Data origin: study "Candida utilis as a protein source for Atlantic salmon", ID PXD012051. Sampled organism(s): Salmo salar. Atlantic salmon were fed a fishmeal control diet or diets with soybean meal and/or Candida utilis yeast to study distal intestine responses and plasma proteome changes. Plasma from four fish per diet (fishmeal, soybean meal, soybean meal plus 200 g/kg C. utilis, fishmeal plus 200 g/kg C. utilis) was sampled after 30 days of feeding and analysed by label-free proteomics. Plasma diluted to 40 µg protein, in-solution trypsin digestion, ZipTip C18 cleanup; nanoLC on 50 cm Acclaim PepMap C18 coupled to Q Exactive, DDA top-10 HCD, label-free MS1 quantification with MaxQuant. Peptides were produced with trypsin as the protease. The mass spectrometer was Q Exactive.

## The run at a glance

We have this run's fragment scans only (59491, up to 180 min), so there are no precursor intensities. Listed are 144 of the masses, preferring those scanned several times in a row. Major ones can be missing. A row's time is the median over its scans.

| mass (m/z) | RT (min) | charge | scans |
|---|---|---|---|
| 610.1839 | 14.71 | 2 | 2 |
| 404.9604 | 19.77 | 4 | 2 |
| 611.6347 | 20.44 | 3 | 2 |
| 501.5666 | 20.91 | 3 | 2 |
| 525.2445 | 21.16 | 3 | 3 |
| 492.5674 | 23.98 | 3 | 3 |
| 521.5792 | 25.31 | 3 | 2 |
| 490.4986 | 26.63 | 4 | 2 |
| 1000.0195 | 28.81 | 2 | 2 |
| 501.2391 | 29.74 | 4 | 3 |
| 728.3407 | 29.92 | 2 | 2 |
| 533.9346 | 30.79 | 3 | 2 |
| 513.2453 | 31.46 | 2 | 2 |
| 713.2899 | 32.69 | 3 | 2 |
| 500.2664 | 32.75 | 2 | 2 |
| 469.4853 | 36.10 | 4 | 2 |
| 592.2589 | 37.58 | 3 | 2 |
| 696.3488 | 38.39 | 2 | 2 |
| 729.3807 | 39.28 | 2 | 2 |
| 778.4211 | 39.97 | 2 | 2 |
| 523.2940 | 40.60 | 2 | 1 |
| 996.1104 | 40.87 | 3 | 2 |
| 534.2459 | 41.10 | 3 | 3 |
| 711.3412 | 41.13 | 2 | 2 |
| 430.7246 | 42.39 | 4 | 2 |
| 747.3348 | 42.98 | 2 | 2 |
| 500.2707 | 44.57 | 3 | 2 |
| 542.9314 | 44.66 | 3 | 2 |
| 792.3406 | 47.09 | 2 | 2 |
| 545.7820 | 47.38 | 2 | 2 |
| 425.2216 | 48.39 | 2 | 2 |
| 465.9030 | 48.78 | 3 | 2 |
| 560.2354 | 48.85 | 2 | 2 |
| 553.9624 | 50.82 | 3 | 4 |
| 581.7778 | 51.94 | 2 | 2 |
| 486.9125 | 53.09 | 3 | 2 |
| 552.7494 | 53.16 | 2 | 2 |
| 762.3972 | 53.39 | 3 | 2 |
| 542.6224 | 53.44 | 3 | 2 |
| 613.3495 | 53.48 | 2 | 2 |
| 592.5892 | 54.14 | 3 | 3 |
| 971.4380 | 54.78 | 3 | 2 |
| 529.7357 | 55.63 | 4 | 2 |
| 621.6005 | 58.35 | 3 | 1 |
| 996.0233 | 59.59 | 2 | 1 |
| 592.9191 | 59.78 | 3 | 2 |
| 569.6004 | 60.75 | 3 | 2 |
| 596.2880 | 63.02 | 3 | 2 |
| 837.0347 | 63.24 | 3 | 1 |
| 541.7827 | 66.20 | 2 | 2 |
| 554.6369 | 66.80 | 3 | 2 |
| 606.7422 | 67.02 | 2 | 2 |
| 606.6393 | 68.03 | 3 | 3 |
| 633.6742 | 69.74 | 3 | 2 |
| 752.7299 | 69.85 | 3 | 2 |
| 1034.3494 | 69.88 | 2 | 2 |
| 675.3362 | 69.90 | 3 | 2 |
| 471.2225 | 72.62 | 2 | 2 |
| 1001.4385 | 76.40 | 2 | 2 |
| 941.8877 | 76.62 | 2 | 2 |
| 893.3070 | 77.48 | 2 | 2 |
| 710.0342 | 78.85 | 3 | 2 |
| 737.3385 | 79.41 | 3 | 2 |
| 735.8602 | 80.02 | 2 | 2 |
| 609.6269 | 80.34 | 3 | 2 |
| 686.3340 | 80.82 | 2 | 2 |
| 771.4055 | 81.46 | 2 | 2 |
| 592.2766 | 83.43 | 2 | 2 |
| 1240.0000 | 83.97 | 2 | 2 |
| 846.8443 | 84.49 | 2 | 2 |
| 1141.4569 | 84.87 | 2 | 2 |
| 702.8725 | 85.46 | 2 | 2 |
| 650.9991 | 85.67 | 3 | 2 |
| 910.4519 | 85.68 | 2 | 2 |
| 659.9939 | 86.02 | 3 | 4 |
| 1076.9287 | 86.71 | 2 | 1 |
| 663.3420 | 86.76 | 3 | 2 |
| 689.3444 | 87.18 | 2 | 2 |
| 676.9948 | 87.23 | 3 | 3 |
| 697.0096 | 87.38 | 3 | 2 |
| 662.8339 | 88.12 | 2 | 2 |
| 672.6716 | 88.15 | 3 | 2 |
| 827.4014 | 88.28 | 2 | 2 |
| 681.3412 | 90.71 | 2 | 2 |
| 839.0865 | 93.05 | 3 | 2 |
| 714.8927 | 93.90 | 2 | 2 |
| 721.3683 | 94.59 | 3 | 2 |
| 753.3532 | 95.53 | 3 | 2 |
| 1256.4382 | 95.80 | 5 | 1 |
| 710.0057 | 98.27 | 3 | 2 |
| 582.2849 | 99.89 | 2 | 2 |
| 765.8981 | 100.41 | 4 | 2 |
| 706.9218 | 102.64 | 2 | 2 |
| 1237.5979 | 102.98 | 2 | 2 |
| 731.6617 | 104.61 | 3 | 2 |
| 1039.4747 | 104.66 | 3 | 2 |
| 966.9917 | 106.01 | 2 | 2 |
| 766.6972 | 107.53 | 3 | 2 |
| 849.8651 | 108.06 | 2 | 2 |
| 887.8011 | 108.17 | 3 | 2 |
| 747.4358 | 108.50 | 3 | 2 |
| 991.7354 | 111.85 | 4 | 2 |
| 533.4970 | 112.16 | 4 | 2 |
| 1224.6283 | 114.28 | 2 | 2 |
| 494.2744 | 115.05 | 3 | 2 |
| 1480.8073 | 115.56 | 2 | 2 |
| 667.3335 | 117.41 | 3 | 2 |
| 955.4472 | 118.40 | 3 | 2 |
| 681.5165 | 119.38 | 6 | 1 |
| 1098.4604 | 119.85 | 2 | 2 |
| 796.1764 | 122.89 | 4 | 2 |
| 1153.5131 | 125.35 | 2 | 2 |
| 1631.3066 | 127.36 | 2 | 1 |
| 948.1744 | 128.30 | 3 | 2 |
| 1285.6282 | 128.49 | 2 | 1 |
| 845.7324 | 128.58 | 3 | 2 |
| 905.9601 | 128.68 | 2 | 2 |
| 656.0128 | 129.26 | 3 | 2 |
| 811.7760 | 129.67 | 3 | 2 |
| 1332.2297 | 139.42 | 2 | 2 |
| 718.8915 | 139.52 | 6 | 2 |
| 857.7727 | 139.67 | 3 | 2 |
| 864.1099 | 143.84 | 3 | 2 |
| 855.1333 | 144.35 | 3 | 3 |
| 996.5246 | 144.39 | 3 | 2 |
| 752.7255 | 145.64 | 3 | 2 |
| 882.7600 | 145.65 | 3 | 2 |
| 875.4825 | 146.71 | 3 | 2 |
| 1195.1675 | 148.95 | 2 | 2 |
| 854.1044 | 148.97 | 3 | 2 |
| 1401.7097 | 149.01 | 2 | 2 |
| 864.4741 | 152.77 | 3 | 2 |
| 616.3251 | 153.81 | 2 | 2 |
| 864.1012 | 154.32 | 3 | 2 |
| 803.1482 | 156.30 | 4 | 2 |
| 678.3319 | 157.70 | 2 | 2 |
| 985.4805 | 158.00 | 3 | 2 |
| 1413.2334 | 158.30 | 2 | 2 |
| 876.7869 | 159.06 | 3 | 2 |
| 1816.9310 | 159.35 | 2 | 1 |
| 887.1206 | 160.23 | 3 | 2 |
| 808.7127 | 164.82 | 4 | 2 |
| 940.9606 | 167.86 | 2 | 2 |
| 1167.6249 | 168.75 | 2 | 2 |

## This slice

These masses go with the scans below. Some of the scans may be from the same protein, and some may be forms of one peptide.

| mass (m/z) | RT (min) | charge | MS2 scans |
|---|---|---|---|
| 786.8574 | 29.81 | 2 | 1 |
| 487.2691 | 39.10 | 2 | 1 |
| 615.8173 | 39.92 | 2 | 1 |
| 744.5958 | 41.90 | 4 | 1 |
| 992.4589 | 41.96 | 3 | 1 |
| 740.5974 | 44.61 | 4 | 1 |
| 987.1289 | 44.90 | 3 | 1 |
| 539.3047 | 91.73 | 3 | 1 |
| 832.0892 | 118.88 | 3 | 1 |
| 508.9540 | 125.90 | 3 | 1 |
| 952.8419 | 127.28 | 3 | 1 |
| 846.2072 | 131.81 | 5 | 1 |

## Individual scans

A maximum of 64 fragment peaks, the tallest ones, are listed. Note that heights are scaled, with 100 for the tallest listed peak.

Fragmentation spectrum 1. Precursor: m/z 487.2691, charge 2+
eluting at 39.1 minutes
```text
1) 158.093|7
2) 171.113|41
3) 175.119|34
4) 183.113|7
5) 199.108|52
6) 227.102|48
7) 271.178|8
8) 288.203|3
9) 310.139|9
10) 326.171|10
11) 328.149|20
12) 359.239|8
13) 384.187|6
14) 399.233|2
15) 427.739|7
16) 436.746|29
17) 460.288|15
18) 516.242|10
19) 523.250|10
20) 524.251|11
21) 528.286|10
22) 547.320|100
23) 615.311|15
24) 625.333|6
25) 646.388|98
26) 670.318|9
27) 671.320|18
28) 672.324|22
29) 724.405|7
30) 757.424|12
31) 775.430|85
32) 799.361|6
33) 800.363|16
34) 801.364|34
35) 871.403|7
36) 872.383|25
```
Peptide matches:
- TPEVSTALR | 99%
Marked peaks: 547.32 y5, 646.39 y6, 775.43 y7, 199.11 b2, 227.10 int(PE), 171.11 a2, 175.12 y1, 436.75 y8²⁺, 328.15 b3, 460.29 y4, 757.42 y7-H2O, 326.17 int(PEV), 310.14 b3-H2O, 359.24 y3, 271.18 y2-NH3, 158.09 y1-NH3, 427.74 y8-H2O²⁺, 288.20 y2

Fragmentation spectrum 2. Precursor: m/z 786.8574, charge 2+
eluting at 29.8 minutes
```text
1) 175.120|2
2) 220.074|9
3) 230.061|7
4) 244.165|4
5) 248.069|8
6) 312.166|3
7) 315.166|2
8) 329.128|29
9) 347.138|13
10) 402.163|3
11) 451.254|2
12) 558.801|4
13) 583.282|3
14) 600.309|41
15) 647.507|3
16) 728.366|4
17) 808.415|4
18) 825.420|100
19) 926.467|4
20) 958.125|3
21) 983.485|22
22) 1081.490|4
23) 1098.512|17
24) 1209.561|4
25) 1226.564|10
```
Peptide matches:
- C(cam)SVQDGTPGAP(ox)GTPGR | 60%
- C(cam)SVQDGTPGAPGTP(ox)GR | 10%
The peaks do not settle the modification site.
Marked peaks for the first candidate: 825.42 y9, 600.31 y6, 329.13 b3-H2O, 983.49 y11, 1098.51 y12, 347.14 b3, 1226.56 y13, 220.07 a2, 248.07 b2, 230.06 b2-H2O, 926.47 y10, 1209.56 y13-NH3, 728.37 y8, 1081.49 y12-NH3, 583.28 y6-NH3, 312.17 y3-NH3, 402.16 int(QDGT), 315.17 int(SVQ), 175.12 y1

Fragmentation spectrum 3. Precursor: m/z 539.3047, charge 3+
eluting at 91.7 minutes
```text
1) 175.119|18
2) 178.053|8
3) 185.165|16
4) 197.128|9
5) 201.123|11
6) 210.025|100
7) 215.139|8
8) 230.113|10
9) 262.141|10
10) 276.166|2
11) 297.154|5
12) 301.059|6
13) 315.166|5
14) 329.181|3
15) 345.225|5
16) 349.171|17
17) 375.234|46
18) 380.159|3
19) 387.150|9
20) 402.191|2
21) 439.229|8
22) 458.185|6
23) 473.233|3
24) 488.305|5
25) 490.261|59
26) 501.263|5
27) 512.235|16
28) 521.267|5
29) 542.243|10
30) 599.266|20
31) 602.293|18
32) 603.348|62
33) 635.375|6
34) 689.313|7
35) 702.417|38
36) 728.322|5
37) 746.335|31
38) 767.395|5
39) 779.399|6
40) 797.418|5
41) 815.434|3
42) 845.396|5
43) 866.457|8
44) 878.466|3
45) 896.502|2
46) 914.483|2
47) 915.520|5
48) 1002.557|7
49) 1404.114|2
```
Peptide matches:
- ATTQVLSGGVVLDLSR | 99%
Marked peaks: 603.35 y5, 490.26 y4, 375.23 y3, 702.42 y6, 175.12 y1, 1002.56 y10, 501.26 b5, 915.52 y9, 315.17 int(LSGG), 797.42 b9-H2O, 815.43 b9, 329.18 int(TQV), 473.23 y4-NH3, 914.48 b10, 402.19 b4

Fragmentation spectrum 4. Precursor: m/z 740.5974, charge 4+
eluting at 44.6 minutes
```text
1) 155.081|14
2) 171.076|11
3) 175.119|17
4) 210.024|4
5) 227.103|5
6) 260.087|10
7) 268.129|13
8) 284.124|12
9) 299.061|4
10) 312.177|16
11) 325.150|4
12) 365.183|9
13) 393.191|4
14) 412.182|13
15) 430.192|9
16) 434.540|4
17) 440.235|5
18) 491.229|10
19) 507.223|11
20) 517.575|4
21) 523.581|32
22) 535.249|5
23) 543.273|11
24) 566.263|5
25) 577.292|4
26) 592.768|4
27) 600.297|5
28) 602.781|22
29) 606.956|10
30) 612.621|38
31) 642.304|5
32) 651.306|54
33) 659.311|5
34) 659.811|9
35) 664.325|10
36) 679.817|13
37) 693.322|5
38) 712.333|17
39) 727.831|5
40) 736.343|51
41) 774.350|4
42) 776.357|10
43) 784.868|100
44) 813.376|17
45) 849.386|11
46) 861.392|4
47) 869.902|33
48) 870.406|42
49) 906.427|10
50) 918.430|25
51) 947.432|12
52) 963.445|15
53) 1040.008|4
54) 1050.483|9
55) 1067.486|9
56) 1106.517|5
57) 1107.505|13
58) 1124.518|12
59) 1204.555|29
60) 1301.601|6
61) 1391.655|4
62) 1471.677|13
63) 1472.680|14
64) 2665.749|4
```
Peptide matches:
- GLSGDLGPEGPSGPP(ox)GPP(ox)GPPGSGGGQSHQHR | 90%
Marked peaks: 784.87 y16²⁺, 651.31 y13²⁺, 736.34 y15²⁺, 870.41 y18²⁺+i, 612.62 y19³⁺, 869.90 y18²⁺, 523.58 y16³⁺, 1204.56 y12, 918.43 y19²⁺, 602.78 y12²⁺, 813.38 y17²⁺, 175.12 y1, 312.18 y2, 963.45 y9, 1472.68 y15+i, 155.08 int(GP), 412.18 b5-H2O, 1107.51 y11, 679.82 y14²⁺, 268.13 int(GPP(ox)), 1471.68 y15, 284.12 int(GPE), 1124.52 b13, 543.27 b6, 171.08 int(P(ox)G), 776.36 y16-NH3²⁺, 491.23 y15³⁺, 906.43 y8, 260.09 int(SGD), 664.33 y5, 430.19 b5, 365.18 int(PP(ox)GP), 1050.48 y10, 1301.60 y13, 727.83 y15-NH3²⁺, 1106.52 b13-H2O, 535.25 int(PP(ox)GPP(ox)G), 227.10 int(PE), 440.24 y3, 642.30 y13-H2O²⁺, 600.30 b7, 577.29 y4, 861.39 y18-NH3²⁺, 434.54 y13³⁺, 325.15 int(GPP(ox)G)

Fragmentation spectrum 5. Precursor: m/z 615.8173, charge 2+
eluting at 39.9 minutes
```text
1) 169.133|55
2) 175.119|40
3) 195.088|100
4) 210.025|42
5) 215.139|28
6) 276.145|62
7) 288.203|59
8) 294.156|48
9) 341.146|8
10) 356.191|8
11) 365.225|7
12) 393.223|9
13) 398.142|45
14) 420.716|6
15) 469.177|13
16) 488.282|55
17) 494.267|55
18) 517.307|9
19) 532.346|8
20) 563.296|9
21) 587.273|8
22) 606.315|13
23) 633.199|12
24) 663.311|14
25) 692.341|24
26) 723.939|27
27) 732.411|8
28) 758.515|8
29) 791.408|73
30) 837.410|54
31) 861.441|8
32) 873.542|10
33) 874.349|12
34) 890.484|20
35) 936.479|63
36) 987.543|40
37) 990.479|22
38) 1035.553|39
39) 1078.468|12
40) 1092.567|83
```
Peptide matches:
- HGVVYADAELR via the M+1 peak | 99%
Marked peaks: 195.09 b2, 1092.57 y10, 936.48 y8, 276.15 b3-H2O, 288.20 y2, 488.28 y4, 837.41 y7, 294.16 b3, 175.12 y1, 1035.55 y9, 606.32 precursor-H2O²⁺, 393.22 b4

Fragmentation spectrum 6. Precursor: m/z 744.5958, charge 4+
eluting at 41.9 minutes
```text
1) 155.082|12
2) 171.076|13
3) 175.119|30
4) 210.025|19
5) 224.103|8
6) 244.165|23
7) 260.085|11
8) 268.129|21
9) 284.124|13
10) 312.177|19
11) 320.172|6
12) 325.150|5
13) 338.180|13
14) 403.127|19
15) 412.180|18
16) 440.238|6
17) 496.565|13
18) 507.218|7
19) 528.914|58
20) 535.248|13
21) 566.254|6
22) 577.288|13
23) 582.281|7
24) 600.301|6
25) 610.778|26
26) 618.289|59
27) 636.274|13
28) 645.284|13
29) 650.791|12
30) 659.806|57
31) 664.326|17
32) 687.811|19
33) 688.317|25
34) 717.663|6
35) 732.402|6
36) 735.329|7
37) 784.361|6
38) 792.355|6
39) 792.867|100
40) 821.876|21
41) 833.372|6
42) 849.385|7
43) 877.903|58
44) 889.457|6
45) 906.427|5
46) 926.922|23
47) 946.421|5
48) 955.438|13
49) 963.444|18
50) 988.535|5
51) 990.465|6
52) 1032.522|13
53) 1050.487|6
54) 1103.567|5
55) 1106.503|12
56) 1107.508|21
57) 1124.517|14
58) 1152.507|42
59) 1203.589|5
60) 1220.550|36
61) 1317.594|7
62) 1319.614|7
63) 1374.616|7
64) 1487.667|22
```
Compared with scan 4, the neutral mass is about 15.99 Da heavier. The peaks in common include that scan's y2, y3, y4, y5, y8, y9, y10 and y11. Moved by the same mass, divided by the ion's charge: scan 4's y12 to 1220.55, y12²⁺ to 610.78, y13 to 1317.59, y14²⁺ to 687.81, y15 to 1487.67.
Peptide matches:
- GLSGDLGPEGPSGPP(ox)GPP(ox)GPP(ox)GSGGGQSHQHR | 75%
Marked peaks: 792.87 y16²⁺, 877.90 y18²⁺, 528.91 y16³⁺, 1220.55 y12, 175.12 y1, 610.78 y12²⁺, 688.32 y14²⁺+i, 1487.67 y15, 1107.51 y11, 268.13 int(GPP(ox)), 312.18 y2, 687.81 y14²⁺, 412.18 b5-H2O, 963.44 y9, 664.33 y5, 1124.52 b13, 171.08 int(P(ox)G), 284.12 int(GPE), 496.57 y15³⁺, 535.25 int(PP(ox)GPP(ox)G), 577.29 y4, 1106.50 b13-H2O, 650.79 y13-NH3²⁺, 155.08 int(GP), 260.09 int(SGD), 849.39 y27³⁺, 582.28 b7-H2O, 1374.62 y14, 1317.59 y13, 735.33 y15-H2O²⁺, 440.24 y3, 1050.49 y10, 784.36 y16-NH3²⁺, 600.30 b7, 906.43 y8, 946.42 y9-NH3, 325.15 int(GPP(ox)G)

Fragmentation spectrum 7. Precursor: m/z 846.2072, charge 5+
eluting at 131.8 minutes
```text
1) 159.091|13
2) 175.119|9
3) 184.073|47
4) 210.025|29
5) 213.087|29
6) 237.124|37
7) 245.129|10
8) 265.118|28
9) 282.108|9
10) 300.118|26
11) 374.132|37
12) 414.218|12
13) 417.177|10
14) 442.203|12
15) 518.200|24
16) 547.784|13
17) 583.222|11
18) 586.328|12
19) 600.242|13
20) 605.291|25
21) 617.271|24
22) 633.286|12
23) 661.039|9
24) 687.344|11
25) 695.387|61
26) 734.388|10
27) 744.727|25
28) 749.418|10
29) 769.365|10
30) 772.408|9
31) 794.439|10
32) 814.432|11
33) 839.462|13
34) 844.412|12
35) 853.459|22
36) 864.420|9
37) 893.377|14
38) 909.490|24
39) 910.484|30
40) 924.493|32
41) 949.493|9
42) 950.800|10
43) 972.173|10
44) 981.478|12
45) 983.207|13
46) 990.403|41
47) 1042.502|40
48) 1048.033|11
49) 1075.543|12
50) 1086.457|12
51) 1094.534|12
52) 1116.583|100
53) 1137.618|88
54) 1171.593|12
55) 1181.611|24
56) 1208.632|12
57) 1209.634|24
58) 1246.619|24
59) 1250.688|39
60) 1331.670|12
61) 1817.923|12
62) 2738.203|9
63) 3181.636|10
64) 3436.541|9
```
Peptide matches:
- ASNNMVSGNDIPDSYGLMEPGMKPFWHLGGVASSFIMLR via the M+1 peak | 60%
Marked peaks: 1137.62 y11, 990.40 b10, 1250.69 y12, 374.13 int(SGND), 924.49 y8, 300.12 int(PDS), 518.20 b5, 617.27 b6, 909.49 y16²⁺, 853.46 y7, 159.09 W immonium, 600.24 b6-NH3, 633.29 int(PDSYGL), 1086.46 b11-NH3, 1171.59 y21-H2O²⁺, 1817.92 y16, 414.22 int(PGMK), 245.13 a3, 175.12 y1, 282.11 int(PDS-H2O)

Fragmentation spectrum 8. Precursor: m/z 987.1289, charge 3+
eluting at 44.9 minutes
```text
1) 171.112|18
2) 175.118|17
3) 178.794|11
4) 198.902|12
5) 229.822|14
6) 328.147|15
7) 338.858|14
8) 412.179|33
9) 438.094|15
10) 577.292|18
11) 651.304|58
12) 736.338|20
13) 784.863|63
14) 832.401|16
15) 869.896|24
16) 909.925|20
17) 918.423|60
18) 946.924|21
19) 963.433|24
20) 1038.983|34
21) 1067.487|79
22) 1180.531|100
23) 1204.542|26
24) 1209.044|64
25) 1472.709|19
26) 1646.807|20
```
Peptide matches:
- GLSGDLGPEGPSGPP(ox)GPP(ox)GPPGSGGGQSHQHR | 35%
Marked peaks: 1180.53 y25²⁺, 1067.49 b12, 1209.04 y26²⁺, 784.86 y16²⁺, 918.42 y19²⁺, 651.30 y13²⁺, 1038.98 y22²⁺, 412.18 b5-H2O, 1204.54 y12, 869.90 y18²⁺, 963.43 y9, 946.92 y20²⁺, 736.34 y15²⁺, 577.29 y4, 171.11 b2, 175.12 y1

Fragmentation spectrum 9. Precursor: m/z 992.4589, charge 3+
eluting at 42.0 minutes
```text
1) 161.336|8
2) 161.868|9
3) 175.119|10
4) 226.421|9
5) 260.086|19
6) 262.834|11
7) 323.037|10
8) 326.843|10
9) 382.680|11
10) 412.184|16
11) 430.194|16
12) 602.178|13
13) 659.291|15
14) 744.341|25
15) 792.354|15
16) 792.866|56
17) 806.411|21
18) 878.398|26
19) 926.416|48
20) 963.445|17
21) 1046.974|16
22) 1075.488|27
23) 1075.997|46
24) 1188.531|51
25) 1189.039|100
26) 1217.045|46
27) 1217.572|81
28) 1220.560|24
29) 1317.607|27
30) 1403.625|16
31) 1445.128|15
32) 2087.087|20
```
Peptide matches:
- GLSGDLGPEGPSGPP(ox)GPP(ox)GPP(ox)GSGGGQSHQHR | 35%
Marked peaks: 1189.04 y25²⁺+i, 792.87 y16²⁺, 1188.53 y25²⁺, 926.42 y19²⁺, 1217.05 y26²⁺, 1076.00 y23²⁺+i, 1075.49 y23²⁺, 1317.61 y13, 744.34 y15²⁺, 1220.56 y12, 260.09 int(SGD), 963.45 y9, 412.18 b5-H2O, 1046.97 y22²⁺, 430.19 b5, 175.12 y1

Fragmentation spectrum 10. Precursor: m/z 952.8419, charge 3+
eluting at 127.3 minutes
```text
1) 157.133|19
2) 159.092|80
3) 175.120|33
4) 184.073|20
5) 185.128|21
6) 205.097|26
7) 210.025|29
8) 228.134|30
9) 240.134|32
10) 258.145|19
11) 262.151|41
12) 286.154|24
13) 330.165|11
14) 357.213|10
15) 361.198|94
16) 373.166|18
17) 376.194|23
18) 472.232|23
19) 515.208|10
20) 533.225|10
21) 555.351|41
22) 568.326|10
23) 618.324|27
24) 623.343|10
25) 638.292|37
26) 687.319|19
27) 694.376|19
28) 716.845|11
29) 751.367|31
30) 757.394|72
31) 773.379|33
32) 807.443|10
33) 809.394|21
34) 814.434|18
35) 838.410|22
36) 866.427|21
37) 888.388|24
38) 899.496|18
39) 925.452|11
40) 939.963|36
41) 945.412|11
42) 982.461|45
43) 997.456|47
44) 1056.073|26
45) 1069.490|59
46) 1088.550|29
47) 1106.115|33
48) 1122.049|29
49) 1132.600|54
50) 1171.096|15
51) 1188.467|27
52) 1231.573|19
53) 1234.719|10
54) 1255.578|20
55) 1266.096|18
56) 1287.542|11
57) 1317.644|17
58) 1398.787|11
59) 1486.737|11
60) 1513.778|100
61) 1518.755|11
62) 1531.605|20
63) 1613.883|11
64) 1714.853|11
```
Peptide matches:
- ALSATEAIVWWLPVTQHTVEGYQVR via the M+2 peak | 60%
Marked peaks: 1513.78 y13, 159.09 W immonium, 757.39 b8, 1132.60 y19-H2O²⁺, 175.12 y1, 751.37 y6, 1088.55 y9, 376.19 y6²⁺, 472.23 int(VWW), 185.13 b2, 157.13 a2, 1317.64 y11, 330.17 int(TVE)

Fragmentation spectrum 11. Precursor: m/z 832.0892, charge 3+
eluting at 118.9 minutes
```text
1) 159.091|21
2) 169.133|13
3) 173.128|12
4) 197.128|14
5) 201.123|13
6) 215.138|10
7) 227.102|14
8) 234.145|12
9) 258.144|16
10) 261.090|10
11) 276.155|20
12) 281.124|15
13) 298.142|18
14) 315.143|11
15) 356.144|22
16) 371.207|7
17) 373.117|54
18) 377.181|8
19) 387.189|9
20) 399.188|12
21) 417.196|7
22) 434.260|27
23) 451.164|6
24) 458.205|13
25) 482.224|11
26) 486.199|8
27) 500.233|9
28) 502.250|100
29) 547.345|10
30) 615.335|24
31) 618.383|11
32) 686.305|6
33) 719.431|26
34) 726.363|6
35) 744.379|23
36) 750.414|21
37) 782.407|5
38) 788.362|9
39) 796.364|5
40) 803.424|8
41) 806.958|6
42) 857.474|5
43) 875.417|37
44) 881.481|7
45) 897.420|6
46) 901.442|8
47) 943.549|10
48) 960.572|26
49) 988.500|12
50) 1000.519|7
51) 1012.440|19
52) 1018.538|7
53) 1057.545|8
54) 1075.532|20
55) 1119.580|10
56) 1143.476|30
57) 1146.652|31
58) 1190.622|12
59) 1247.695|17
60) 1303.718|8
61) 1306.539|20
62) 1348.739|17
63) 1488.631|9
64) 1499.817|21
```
Peptide matches:
- MAGRWWIVGFATNAQWFVSHK via the M+2 peak | 80%
Marked peaks: 159.09 W immonium, 399.19 b4-NH3, 788.36 b6, 803.42 y6, 901.44 b7, 1057.55 b9, 1000.52 b8, 371.21 y3

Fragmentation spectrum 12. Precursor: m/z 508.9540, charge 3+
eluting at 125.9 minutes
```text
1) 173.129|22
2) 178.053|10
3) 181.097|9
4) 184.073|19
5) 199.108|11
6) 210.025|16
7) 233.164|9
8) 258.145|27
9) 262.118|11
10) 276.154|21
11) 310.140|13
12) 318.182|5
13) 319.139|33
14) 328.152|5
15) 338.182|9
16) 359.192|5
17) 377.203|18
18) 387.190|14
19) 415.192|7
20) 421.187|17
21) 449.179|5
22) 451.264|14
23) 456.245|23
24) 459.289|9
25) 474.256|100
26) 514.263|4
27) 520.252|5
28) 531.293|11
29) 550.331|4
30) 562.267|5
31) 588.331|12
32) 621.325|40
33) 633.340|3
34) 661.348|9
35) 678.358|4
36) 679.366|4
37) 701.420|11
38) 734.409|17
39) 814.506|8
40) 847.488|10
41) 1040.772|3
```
Peptide matches:
- IVFNGFLLFPTEK | 99%
Marked peaks: 474.26 y4, 621.33 y5, 319.14 int(FNG), 258.15 y2-H2O, 456.25 y4-H2O, 276.15 y2, 377.20 y3, 734.41 y6, 310.14 int(PTE-H2O), 199.11 int(PT), 531.29 b5, 262.12 int(FN), 847.49 y7, 181.10 int(PT-H2O), 318.18 int(GFL), 359.19 y3-H2O, 328.15 int(PTE), 514.26 b5-NH3, 678.36 b6

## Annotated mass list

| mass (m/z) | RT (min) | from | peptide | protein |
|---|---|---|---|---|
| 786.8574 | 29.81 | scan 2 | C(cam)SVQDGTPGAP(ox)GTPGR (uncertain) | C1QC, if the peptide is right |
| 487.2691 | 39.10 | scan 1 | TPEVSTALR | LIPO |
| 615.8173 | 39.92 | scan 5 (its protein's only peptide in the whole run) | HGVVYADAELR via the M+1 peak | a variant or close relative of Contactin-1a (A0A1S3MJI2) (rests on one peptide) |
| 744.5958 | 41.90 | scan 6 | GLSGDLGPEGPSGPP(ox)GPP(ox)GPP(ox)GSGGGQSHQHR (uncertain) | C1QC, if the peptide is right |
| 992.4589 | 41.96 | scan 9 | GLSGDLGPEGPSGPP(ox)GPP(ox)GPP(ox)GSGGGQSHQHR (only a guess) | C1QC, if the peptide is right |
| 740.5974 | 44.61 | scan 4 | GLSGDLGPEGPSGPP(ox)GPP(ox)GPPGSGGGQSHQHR | C1QC |
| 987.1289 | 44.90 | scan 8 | GLSGDLGPEGPSGPP(ox)GPP(ox)GPPGSGGGQSHQHR (only a guess) | C1QC, if the peptide is right |
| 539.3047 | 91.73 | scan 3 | ATTQVLSGGVVLDLSR | C1QC |
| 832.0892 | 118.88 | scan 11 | MAGRWWIVGFATNAQWFVSHK via the M+2 peak (uncertain) | LIPO, if the peptide is right |
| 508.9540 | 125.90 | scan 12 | IVFNGFLLFPTEK | C1QC |
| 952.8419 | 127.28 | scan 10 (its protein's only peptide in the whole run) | ALSATEAIVWWLPVTQHTVEGYQVR via the M+2 peak (uncertain) | Contactin-1a (A0A1S3MJI2), if the peptide is right (rests on one peptide) |
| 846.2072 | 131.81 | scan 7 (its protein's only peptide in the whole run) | ASNNMVSGNDIPDSYGLMEPGMKPFWHLGGVASSFIMLR via the M+1 peak (uncertain) | LXN, if the peptide is right (rests on one peptide) |

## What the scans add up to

- Scans 3, 4 and 12: 3 peptides of Complement C1q subcomponent subunit C (C1QC, B5X3K9). These scans cover residues 82-113, 194-209 and 235-247 of its 247 residues. Scans 2, 6, 8 and 9 may belong here too.